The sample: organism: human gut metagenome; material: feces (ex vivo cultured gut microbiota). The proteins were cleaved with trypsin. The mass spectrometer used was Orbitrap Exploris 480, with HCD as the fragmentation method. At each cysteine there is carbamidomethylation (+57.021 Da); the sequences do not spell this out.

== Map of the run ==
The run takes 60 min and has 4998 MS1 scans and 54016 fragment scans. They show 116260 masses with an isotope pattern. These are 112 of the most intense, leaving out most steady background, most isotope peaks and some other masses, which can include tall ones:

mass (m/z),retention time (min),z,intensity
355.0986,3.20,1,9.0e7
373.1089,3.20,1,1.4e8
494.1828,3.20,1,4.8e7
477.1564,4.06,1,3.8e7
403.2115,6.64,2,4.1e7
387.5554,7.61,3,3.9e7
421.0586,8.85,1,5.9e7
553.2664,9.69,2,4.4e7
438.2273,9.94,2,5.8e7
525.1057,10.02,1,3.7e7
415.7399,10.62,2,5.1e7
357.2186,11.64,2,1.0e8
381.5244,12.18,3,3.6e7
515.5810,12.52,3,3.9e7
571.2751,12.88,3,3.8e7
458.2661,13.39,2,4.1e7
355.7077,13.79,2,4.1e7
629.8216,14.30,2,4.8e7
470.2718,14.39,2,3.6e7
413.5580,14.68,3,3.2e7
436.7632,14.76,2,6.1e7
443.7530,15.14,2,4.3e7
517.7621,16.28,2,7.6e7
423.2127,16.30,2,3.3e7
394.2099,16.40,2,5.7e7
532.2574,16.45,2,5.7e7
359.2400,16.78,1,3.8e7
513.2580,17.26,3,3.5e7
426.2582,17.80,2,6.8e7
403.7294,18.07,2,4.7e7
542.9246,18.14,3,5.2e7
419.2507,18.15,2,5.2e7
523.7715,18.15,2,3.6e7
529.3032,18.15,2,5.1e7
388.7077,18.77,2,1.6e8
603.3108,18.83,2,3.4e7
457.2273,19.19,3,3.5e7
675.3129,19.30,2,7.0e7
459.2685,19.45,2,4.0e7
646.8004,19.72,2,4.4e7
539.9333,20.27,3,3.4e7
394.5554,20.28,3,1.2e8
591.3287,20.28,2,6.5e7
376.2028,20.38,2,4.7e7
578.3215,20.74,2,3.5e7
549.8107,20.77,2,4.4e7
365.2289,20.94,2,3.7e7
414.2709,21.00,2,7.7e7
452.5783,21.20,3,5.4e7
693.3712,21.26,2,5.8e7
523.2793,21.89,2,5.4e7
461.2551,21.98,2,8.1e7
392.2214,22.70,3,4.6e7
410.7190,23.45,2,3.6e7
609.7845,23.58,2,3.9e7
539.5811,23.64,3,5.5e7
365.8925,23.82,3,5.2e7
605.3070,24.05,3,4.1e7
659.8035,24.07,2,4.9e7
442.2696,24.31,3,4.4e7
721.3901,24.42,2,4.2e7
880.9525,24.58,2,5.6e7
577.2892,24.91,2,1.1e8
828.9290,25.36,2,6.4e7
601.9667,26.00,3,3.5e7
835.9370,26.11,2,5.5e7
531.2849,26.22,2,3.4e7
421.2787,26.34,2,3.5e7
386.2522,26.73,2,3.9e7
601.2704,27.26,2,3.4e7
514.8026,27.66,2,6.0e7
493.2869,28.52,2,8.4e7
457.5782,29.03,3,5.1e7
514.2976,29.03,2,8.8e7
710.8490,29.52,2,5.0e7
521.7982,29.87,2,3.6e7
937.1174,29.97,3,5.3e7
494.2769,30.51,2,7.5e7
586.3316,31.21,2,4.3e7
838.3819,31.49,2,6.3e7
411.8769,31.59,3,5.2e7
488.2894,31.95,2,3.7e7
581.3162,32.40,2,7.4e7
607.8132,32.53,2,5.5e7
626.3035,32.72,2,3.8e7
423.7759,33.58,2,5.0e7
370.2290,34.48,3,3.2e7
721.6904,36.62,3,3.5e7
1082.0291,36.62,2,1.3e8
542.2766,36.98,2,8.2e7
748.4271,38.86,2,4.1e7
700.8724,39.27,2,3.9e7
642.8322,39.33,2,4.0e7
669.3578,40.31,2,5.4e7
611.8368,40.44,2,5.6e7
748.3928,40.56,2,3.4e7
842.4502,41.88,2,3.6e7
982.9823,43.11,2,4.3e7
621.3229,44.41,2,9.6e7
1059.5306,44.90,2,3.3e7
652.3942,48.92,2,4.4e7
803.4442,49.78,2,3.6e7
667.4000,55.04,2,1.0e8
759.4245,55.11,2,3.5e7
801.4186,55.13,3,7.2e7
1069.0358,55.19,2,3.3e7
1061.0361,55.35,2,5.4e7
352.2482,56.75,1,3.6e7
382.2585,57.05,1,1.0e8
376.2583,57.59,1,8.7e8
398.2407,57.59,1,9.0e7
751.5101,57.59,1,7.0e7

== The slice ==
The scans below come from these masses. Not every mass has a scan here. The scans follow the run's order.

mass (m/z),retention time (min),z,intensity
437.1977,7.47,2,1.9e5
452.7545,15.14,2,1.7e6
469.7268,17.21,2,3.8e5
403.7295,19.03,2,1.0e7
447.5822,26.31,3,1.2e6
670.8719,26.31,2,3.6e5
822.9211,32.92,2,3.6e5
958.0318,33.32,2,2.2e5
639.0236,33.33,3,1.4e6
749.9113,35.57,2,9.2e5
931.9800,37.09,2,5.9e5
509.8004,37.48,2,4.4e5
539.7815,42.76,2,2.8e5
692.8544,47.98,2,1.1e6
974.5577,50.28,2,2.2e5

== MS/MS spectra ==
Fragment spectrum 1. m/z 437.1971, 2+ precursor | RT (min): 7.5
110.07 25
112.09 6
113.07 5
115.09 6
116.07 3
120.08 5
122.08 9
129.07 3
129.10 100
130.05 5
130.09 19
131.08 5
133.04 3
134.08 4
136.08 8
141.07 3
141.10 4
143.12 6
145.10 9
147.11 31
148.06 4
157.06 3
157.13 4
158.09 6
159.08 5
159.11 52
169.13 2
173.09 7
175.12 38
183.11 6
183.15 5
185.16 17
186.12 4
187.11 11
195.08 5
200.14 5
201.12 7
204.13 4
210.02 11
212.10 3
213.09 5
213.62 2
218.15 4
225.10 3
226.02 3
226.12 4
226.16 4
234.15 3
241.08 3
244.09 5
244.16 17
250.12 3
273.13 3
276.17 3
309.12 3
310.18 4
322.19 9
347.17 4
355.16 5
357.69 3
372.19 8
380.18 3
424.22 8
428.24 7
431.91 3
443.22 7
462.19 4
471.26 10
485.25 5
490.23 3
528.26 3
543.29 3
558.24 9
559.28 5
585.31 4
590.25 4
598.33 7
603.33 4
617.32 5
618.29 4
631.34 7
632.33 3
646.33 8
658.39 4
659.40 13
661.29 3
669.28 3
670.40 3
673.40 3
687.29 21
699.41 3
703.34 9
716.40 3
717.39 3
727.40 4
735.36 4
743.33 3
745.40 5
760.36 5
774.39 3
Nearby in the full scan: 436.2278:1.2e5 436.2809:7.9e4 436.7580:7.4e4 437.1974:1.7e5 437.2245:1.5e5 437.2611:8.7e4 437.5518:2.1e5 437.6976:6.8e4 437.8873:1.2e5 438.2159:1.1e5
Putative peptide: SVEDMHR (0.40); or anything else (0.60)
Peak labels: [(110.07, "H immonium"), (112.09, "R-NH3 immonium"), (158.09, "y1-NH3"), (159.11, "a2"), (175.12, "y1"), (187.11, "b2"), (443.22, "y3"), (558.24, "y4"), (669.28, "y5-H2O"), (687.29, "y5")]

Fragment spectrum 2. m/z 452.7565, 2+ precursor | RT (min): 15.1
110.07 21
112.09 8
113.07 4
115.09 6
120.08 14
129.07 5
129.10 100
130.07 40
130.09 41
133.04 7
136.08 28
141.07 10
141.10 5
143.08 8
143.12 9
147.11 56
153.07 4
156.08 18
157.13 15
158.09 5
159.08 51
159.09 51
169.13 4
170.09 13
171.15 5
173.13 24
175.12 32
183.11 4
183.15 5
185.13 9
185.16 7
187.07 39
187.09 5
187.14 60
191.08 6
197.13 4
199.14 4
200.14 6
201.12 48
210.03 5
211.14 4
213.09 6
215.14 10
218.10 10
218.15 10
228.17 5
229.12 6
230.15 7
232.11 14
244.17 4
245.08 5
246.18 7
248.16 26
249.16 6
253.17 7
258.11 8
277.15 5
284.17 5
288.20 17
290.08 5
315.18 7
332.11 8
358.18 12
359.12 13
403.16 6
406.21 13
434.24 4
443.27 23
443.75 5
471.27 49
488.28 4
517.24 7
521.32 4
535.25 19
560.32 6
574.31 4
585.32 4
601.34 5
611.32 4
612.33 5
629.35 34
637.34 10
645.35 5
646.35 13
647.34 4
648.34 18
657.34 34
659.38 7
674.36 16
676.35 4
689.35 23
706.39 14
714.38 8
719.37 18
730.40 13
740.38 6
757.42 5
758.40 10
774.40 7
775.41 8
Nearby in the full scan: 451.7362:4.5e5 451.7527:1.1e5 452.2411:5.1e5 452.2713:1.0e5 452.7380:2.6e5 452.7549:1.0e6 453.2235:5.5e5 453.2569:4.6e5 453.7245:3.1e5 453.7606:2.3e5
Putative peptide: RSNLWTK (0.45); or anything else (0.55)
Peak labels: [(112.09, "R-NH3 immonium"), (129.10, "y1-H2O"), (130.09, "y1-NH3"), (147.11, "y1"), (159.09, "W immonium"), (230.15, "y2-H2O"), (248.16, "y2"), (358.18, "b3"), (434.24, "y3"), (443.27, "a4"), (443.75, "precursor-H2O++"), (471.27, "b4"), (629.35, "a5"), (657.34, "b5"), (730.40, "a6"), (740.38, "b6-H2O"), (758.40, "b6")]
Another precursor seems to contribute: DAALECVK/2 at m/z 453.22, with b2 187.07, y2 246.18, b3 258.11, y3 406.21, y4 535.25, y5 648.34, y6 719.37

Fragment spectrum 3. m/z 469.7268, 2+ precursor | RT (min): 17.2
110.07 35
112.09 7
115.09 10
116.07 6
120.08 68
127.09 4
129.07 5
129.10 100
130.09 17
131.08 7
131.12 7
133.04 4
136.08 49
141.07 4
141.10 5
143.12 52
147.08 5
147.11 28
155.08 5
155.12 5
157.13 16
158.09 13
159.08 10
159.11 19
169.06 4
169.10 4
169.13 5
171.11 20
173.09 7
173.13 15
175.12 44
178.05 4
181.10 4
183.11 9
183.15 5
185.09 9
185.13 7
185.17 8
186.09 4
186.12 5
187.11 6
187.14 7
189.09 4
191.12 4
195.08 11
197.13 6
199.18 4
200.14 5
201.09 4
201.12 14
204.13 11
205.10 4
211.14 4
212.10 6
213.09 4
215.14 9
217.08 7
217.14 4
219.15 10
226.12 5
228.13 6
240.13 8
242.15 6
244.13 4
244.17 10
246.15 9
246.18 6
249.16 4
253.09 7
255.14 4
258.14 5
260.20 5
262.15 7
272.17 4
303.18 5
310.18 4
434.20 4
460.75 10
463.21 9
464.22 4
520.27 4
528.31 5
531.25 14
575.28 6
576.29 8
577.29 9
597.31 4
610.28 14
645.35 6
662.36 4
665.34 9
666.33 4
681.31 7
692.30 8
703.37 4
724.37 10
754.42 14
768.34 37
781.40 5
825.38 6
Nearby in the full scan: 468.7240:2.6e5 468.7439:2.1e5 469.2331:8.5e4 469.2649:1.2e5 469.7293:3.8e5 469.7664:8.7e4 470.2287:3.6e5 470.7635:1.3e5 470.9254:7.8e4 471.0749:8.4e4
Putative peptide: AVSAFCAGR (0.99)
Peak labels: [(112.09, "R-NH3 immonium"), (120.08, "F immonium"), (133.04, "C(cam) immonium"), (143.12, "a2"), (158.09, "y1-NH3"), (171.11, "b2"), (175.12, "y1"), (240.13, "b3-H2O"), (258.14, "b3"), (303.18, "y3"), (463.21, "y4"), (610.28, "y5"), (681.31, "y6"), (768.34, "y7")]

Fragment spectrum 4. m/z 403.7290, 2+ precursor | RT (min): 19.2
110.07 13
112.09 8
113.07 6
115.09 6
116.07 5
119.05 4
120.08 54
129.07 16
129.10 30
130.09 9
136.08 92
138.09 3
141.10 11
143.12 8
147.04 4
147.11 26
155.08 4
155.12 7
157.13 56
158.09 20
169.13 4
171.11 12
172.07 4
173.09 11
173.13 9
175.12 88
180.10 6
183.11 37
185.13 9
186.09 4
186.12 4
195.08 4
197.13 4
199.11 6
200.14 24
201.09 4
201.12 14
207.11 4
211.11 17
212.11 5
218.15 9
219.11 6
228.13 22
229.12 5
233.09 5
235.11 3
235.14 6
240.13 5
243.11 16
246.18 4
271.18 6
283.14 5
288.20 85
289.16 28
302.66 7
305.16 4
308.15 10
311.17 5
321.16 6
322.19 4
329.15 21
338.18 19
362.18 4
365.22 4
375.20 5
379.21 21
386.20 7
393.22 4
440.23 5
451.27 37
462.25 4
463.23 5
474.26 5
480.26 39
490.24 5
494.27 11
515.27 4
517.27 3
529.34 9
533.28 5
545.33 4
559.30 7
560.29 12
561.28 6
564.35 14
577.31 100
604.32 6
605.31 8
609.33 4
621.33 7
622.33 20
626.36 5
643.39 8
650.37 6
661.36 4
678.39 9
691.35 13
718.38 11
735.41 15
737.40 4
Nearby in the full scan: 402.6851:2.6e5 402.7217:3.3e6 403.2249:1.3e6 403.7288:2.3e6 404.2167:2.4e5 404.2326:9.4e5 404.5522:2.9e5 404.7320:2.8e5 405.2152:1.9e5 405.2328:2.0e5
Putative peptide: AGNIIYR (0.70); or AGNILYR (0.20)
Peak labels under the best match: [(112.09, "R-NH3 immonium"), (129.07, "b2"), (136.08, "Y immonium"), (158.09, "y1-NH3"), (175.12, "y1"), (243.11, "b3"), (321.16, "y2-NH3"), (338.18, "y2"), (451.27, "y3"), (564.35, "y4"), (661.36, "y5-NH3"), (678.39, "y5"), (718.38, "y6-NH3"), (735.41, "y6")]

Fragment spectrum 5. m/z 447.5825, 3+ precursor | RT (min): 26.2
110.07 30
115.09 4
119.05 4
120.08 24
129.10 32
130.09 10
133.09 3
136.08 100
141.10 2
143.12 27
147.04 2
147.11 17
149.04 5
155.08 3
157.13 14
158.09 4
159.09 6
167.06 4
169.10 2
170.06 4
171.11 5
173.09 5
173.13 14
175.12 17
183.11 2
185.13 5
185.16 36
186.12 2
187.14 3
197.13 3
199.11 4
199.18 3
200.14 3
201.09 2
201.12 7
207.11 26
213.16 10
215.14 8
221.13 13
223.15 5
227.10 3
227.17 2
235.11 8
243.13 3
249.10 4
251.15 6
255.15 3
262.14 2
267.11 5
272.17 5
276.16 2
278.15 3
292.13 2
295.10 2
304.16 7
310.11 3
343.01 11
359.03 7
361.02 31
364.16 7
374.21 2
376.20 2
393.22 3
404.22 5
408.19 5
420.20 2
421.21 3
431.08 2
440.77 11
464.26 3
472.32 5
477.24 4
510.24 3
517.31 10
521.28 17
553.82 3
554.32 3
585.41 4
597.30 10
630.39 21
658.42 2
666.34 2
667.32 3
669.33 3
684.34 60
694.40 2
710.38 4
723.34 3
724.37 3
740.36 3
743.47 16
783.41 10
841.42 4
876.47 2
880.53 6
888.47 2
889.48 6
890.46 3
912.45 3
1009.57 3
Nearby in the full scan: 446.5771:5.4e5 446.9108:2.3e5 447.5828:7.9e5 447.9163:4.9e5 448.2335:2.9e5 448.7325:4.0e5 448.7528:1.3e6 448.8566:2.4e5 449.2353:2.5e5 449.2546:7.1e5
Putative peptide: YAPEHLIIQTR (0.99)
Peak labels: [(110.07, "H immonium"), (136.08, "Y immonium"), (158.09, "y1-NH3"), (175.12, "y1"), (207.11, "a2"), (235.11, "b2"), (276.16, "y2"), (304.16, "a3"), (364.16, "internal-PEH"), (404.22, "y3"), (440.77, "y7++"), (477.24, "internal-PEHL"), (517.31, "y4"), (553.82, "y9++"), (630.39, "y5"), (743.47, "y6"), (880.53, "y7"), (1009.57, "y8")]

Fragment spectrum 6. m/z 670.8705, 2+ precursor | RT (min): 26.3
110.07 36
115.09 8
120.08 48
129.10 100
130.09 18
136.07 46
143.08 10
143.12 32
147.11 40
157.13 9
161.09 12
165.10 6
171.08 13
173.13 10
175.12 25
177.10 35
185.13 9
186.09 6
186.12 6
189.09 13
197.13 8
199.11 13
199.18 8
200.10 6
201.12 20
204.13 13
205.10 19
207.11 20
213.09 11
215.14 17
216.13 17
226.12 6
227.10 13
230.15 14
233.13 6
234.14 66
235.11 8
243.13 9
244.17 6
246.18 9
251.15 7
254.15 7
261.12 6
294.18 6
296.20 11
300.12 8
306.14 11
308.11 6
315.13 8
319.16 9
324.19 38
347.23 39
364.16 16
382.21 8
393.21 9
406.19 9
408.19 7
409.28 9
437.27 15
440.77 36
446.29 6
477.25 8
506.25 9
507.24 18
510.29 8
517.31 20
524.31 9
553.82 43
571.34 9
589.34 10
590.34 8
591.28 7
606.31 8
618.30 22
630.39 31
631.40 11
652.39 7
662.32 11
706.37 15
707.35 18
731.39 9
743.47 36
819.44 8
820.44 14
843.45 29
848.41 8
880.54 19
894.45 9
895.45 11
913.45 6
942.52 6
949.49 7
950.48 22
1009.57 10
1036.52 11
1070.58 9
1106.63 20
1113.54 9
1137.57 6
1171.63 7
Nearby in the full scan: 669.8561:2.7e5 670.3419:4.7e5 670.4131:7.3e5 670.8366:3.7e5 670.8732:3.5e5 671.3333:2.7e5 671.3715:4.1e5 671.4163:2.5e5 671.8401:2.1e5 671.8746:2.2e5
The same neutral mass as scan 5, at another charge and at about the same time. Recurring here: scan 5's y1, y4, y5, y6, y7, y7++, y8 and y9++.
Putative peptide: YAPEHLIIQTR (0.99)
Peak labels: [(110.07, "H immonium"), (136.07, "Y immonium"), (175.12, "y1"), (207.11, "a2"), (235.11, "b2"), (364.16, "internal-PEH"), (440.77, "y7++"), (477.25, "internal-PEHL"), (517.31, "y4"), (553.82, "y9++"), (589.34, "y10++"), (630.39, "y5"), (743.47, "y6"), (880.54, "y7"), (1009.57, "y8"), (1106.63, "y9")]

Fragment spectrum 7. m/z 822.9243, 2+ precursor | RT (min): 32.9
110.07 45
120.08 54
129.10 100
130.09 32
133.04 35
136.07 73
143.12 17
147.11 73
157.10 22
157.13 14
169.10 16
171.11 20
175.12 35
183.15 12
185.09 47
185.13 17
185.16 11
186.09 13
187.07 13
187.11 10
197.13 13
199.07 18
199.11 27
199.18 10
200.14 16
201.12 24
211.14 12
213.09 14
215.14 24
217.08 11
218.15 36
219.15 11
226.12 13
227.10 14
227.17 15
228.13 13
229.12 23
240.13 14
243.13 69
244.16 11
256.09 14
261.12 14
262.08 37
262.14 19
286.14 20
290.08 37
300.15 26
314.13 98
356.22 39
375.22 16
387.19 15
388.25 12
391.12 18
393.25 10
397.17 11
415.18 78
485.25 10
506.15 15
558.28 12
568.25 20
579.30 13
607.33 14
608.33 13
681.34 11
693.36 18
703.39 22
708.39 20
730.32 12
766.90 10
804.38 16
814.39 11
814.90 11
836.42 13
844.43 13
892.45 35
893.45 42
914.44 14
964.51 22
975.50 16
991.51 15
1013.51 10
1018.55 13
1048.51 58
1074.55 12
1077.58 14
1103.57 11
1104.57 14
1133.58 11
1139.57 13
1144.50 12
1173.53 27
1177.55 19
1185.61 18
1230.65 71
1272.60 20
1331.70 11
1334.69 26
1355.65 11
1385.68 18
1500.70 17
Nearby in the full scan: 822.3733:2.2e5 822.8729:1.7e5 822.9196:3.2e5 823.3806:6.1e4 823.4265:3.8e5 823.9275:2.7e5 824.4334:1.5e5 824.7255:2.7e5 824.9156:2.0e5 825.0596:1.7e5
Putative peptide: DIAMHIAATNPSYLK (0.99)
Peak labels: [(110.07, "H immonium"), (129.10, "y1-H2O"), (130.09, "y1-NH3"), (136.07, "Y immonium"), (147.11, "y1"), (201.12, "a2"), (229.12, "b2"), (300.15, "b3"), (568.25, "b5"), (607.33, "y5"), (681.34, "b6"), (814.39, "precursor-NH3++"), (893.45, "y8"), (964.51, "y9"), (1077.58, "y10"), (1385.68, "b13")]
Another precursor seems to contribute: CETDFVAQNADFVK/2 at m/z 822.37, with b2 290.08, b3 391.12, y3 393.25, b4 506.15, y8 892.45, y9 991.51

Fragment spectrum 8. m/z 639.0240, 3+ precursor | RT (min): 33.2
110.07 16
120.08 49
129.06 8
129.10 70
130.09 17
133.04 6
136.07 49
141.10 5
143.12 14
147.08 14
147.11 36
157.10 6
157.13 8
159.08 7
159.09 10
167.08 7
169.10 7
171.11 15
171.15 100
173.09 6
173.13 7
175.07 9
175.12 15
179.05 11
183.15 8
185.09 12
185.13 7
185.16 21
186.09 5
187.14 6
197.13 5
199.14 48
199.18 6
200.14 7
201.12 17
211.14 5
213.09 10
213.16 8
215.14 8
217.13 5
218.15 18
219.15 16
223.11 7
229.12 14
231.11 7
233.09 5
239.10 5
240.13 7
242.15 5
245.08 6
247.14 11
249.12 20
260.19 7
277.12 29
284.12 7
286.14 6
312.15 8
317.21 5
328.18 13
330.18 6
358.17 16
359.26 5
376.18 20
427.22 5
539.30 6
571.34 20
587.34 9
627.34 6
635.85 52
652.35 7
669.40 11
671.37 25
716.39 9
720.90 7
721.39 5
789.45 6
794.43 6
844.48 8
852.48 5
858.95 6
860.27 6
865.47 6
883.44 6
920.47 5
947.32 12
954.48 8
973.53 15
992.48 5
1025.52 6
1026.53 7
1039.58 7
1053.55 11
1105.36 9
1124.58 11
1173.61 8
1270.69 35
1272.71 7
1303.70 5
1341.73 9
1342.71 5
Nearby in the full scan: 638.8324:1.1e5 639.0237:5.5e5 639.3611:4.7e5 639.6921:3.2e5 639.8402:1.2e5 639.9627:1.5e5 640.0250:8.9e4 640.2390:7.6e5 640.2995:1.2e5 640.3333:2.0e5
Putative peptide: VVEFVAPSIEKEQAAVAK (0.99)
Peak labels: [(120.08, "F immonium"), (129.10, "y1-H2O"), (130.09, "y1-NH3"), (147.11, "y1"), (171.15, "a2"), (199.14, "b2"), (200.14, "y2-H2O"), (201.12, "y2-NH3"), (218.15, "y2"), (242.15, "internal-AAV"), (317.21, "y3"), (328.18, "b3"), (358.17, "internal-VEF-H2O"), (376.18, "internal-VEF"), (427.22, "internal-PSIE"), (627.34, "y12-NH3++"), (635.85, "y12++"), (671.37, "y13++"), (716.39, "y7"), (720.90, "y14++"), (794.43, "y15++"), (844.48, "y8"), (858.95, "y16++"), (973.53, "y9"), (1053.55, "b10-H2O"), (1270.69, "y12"), (1341.73, "y13")]

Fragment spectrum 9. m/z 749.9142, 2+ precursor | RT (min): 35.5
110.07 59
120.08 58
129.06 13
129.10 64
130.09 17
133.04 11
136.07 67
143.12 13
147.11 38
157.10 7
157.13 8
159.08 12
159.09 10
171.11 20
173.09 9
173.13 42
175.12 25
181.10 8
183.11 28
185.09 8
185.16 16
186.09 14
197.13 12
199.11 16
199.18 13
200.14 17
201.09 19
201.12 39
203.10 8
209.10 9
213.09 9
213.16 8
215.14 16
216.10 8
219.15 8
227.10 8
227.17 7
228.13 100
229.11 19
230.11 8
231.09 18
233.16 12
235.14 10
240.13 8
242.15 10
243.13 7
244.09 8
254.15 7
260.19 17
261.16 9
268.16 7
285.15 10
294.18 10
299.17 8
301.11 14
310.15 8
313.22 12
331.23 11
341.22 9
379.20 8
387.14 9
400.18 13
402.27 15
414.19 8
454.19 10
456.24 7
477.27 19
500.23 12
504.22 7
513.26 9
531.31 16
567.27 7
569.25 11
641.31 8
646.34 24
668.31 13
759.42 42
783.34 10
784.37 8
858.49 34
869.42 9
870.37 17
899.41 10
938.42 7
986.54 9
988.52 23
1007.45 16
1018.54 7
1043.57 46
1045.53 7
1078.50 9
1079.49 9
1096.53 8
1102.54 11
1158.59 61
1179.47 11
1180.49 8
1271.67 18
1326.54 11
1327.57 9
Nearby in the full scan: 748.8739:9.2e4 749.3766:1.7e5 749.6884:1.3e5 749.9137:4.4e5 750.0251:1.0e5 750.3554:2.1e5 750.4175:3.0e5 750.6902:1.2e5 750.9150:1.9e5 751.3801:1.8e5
Putative peptide: AGVLDGQVIDEAAIK (0.90)
Peak labels: [(129.06, "b2"), (129.10, "y1-H2O"), (130.09, "y1-NH3"), (147.11, "y1"), (200.14, "a3"), (228.13, "b3"), (260.19, "y2"), (285.15, "internal-GQV"), (301.11, "internal-DGQ"), (313.22, "y3-H2O"), (331.23, "y3"), (341.22, "b4"), (400.18, "internal-DGQV"), (402.27, "y4"), (414.19, "internal-LDGQ"), (456.24, "b5"), (513.26, "b6"), (531.31, "y5"), (646.34, "y6"), (759.42, "y7"), (858.49, "y8"), (986.54, "y9"), (1043.57, "y10"), (1158.59, "y11"), (1271.67, "y12")]

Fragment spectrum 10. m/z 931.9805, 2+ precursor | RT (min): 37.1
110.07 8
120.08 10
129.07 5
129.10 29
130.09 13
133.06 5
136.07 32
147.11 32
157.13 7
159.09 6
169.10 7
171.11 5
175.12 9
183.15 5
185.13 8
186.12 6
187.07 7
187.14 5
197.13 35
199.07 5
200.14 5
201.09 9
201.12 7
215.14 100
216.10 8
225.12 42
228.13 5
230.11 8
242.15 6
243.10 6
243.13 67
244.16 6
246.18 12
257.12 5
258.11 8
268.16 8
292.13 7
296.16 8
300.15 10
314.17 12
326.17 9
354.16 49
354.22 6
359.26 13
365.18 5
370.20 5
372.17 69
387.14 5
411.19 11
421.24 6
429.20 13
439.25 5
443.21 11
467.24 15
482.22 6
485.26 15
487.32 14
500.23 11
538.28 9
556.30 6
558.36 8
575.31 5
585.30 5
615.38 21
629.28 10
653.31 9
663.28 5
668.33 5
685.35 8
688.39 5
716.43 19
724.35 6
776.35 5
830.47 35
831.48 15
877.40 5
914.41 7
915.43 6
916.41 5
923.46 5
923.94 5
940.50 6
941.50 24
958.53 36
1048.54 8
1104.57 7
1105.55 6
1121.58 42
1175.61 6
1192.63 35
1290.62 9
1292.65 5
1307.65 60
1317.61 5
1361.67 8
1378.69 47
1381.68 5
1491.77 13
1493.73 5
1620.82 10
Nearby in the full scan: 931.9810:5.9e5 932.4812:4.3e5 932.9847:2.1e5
Putative peptide: EIELADAYQNTGAQLVK (0.99)
Peak labels: [(129.07, "internal-GA"), (129.10, "y1-H2O"), (130.09, "y1-NH3"), (136.07, "Y immonium"), (147.11, "y1"), (157.13, "internal-LA-CO"), (185.13, "internal-LA"), (187.07, "internal-AD"), (215.14, "a2"), (216.10, "internal-NT"), (225.12, "b2-H2O"), (230.11, "internal-TGA"), (242.15, "internal-QL"), (243.13, "b2"), (246.18, "y2"), (257.12, "internal-GAQ"), (258.11, "internal-ADA"), (292.13, "internal-YQ"), (296.16, "internal-ELA-H2O"), (300.15, "internal-LAD"), (314.17, "internal-ELA"), (354.16, "b3-H2O"), (359.26, "y3"), (370.20, "internal-GAQL"), (372.17, "b3"), (429.20, "internal-ELAD"), (467.24, "b4-H2O"), (485.26, "b4"), (487.32, "y4"), (538.28, "b5-H2O"), (556.30, "b5"), (558.36, "y5"), (615.38, "y6"), (653.31, "b6-H2O"), (716.43, "y7"), (724.35, "b7-H2O"), (830.47, "y8"), (923.46, "precursor-NH3++"), (941.50, "y9-NH3"), (958.53, "y9"), (1121.58, "y10"), (1175.61, "y11-NH3"), (1192.63, "y11"), (1290.62, "y12-NH3"), (1307.65, "y12"), (1361.67, "y13-NH3"), (1378.69, "y13"), (1491.77, "y14"), (1620.82, "y15")]

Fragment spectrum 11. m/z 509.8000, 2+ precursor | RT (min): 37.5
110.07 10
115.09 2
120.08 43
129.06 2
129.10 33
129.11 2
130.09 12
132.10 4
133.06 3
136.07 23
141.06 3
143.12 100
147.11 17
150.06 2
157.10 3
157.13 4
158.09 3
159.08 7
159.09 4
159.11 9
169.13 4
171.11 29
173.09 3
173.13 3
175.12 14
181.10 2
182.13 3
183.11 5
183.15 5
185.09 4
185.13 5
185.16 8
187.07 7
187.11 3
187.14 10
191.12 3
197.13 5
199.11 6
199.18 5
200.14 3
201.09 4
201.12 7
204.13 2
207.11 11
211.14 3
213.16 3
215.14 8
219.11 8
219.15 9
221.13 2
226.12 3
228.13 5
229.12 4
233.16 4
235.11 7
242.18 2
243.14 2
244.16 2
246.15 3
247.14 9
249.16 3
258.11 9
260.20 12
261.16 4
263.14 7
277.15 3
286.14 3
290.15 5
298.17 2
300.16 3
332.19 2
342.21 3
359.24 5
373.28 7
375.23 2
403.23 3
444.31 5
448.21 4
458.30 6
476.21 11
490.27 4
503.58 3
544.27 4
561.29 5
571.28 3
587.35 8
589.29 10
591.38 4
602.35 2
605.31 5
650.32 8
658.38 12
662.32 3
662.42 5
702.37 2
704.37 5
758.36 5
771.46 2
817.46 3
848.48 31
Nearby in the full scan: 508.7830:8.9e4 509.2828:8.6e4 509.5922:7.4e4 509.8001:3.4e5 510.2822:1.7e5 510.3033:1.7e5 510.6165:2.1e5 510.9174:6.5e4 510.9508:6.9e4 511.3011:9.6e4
Putative peptide: AVGEAFAILK (0.99)
Peak labels: [(120.08, "F immonium"), (129.10, "y1-H2O"), (130.09, "y1-NH3"), (143.12, "a2"), (147.11, "y1"), (171.11, "b2"), (200.14, "a3"), (228.13, "b3"), (242.18, "y2-H2O"), (258.11, "internal-GEA"), (260.20, "y2"), (286.14, "internal-VGE"), (290.15, "internal-AFA"), (332.19, "internal-FAI"), (373.28, "y3"), (444.31, "y4"), (591.38, "y5"), (662.42, "y6"), (848.48, "y8")]
Another precursor seems to contribute: NKVTDAEIAEVLAR/3 at m/z 510.28, with y1 175.12, b2 243.14, y2 246.15, b3 342.21, y3 359.24, y4 458.30, y5 587.35, y6 658.38, b7 758.36, y7 771.46

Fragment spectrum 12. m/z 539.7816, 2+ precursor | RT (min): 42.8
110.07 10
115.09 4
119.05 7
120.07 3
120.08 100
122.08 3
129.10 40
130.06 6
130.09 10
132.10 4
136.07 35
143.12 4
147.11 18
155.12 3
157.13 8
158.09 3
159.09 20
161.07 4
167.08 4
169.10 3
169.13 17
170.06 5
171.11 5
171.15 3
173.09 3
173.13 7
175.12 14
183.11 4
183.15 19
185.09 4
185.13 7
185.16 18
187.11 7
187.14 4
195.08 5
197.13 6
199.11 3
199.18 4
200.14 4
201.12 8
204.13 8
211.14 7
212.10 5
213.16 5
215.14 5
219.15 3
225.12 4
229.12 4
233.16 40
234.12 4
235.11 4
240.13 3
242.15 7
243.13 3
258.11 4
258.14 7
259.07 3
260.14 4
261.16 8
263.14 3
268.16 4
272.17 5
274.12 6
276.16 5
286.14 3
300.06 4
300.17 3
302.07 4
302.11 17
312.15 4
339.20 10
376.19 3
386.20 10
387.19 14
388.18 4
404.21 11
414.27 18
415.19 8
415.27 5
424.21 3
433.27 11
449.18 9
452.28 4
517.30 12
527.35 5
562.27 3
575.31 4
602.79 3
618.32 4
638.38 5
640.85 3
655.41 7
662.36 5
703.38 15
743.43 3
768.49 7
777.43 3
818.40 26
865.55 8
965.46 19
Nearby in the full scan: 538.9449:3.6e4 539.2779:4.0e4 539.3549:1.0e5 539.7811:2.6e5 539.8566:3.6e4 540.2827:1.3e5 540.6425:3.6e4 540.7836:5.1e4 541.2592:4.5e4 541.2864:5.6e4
Putative peptide: IFDWLQEK (0.99)
Peak labels: [(120.08, "F immonium"), (129.10, "y1-H2O"), (130.09, "y1-NH3"), (147.11, "y1"), (159.09, "W immonium"), (233.16, "a2"), (258.14, "y2-H2O"), (261.16, "b2"), (276.16, "y2"), (376.19, "b3"), (386.20, "y3-H2O"), (387.19, "y3-NH3"), (404.21, "y3"), (415.19, "internal-DWL"), (517.30, "y4"), (562.27, "b4"), (703.38, "y5"), (818.40, "y6"), (965.46, "y7")]

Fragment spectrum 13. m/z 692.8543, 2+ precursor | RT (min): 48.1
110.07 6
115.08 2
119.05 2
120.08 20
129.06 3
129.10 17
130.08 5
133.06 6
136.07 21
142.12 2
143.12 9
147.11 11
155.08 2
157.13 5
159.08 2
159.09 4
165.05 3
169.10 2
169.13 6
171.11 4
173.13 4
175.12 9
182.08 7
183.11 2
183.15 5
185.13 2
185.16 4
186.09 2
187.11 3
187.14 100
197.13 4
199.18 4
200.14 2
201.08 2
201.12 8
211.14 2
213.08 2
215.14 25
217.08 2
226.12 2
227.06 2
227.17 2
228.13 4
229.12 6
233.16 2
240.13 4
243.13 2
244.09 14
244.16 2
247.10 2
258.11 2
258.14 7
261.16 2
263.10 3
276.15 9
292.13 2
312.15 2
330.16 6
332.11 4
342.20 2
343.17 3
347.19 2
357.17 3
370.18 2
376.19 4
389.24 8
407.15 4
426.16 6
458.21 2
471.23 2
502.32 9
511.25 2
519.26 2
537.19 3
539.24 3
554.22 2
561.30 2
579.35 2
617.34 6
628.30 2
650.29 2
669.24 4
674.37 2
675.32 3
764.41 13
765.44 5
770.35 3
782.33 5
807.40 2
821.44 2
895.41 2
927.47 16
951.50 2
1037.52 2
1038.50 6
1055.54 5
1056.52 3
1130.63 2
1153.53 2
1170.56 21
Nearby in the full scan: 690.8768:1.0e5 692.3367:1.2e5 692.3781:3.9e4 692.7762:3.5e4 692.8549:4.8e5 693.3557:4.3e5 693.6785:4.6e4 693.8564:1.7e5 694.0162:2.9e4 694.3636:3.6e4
Putative peptide: TLDQYFDLIEK (0.99)
Peak labels: [(120.08, "F immonium"), (129.10, "y1-H2O"), (130.08, "y1-NH3"), (136.07, "Y immonium"), (147.11, "y1"), (187.14, "a2"), (197.13, "b2-H2O"), (199.18, "internal-LI-CO"), (201.12, "internal-LD-CO"), (215.14, "b2"), (227.17, "internal-LI"), (229.12, "internal-LD"), (243.13, "internal-IE"), (244.09, "internal-DQ"), (258.14, "y2-H2O"), (263.10, "internal-FD"), (276.15, "y2"), (292.13, "internal-QY"), (312.15, "b3-H2O"), (330.16, "b3"), (342.20, "internal-DLI"), (376.19, "internal-FDL"), (389.24, "y3"), (407.15, "internal-DQY"), (426.16, "internal-YFD"), (502.32, "y4"), (539.24, "internal-YFDL"), (554.22, "internal-DQYF"), (617.34, "y5"), (764.41, "y6"), (927.47, "y7"), (1037.52, "y8-H2O"), (1038.50, "y8-NH3"), (1055.54, "y8"), (1153.53, "y9-NH3"), (1170.56, "y9")]

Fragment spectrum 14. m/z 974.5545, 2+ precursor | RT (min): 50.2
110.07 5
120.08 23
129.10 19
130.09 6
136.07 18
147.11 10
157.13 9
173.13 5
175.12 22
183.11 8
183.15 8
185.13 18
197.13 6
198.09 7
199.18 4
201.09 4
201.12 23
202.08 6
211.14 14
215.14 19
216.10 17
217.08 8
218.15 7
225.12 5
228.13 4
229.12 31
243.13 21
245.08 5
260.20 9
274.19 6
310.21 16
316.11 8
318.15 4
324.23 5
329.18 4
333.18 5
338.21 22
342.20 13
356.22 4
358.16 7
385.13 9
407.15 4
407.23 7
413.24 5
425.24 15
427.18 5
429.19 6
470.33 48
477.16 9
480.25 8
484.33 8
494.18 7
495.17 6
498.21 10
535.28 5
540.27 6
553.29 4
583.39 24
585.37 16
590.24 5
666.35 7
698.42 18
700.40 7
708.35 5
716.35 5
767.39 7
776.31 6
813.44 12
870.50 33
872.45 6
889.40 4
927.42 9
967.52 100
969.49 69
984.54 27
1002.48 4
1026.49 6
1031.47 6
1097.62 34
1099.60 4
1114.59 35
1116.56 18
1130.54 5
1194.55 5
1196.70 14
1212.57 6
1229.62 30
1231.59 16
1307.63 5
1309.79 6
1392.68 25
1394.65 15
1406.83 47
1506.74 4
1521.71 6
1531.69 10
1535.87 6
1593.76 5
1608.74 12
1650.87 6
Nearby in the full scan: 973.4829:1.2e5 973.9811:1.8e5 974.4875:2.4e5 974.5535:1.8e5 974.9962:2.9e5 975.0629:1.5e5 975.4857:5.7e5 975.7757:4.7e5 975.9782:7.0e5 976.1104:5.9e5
Putative peptide: ALLDEPLVINPGETVLVR (0.99)
Peak labels: [(157.13, "a2"), (175.12, "y1"), (185.13, "b2"), (274.19, "y2"), (310.21, "internal-PLV"), (342.20, "internal-LLD"), (358.16, "internal-LDE"), (413.24, "b4"), (698.42, "y6-H2O"), (870.50, "y8"), (967.52, "y9-NH3"), (984.54, "y9"), (1097.62, "y10"), (1196.70, "y11"), (1309.79, "y12"), (1406.83, "y13"), (1535.87, "y14"), (1650.87, "y15")]
Another precursor seems to contribute: GVLGYTEDDVVSTDFNGEVCTSVFDAK/3 at m/z 975.44, with y1 147.11, y2 218.15, y3 333.18, y7 767.39, y8 927.42, y9 1026.49

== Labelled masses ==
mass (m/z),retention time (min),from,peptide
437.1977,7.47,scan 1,SVEDMHR (only a guess)
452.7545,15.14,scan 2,RSNLWTK (only a guess)
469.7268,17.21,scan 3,AVSAFCAGR
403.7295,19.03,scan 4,AGNIIYR (I or L uncertain)
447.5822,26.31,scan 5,YAPEHLIIQTR
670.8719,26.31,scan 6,YAPEHLIIQTR
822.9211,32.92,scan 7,DIAMHIAATNPSYLK
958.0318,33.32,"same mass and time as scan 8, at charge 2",VVEFVAPSIEKEQAAVAK
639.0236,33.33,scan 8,VVEFVAPSIEKEQAAVAK
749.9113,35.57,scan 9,AGVLDGQVIDEAAIK
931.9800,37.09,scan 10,EIELADAYQNTGAQLVK
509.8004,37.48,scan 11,AVGEAFAILK
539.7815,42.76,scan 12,IFDWLQEK
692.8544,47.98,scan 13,TLDQYFDLIEK
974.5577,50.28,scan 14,ALLDEPLVINPGETVLVR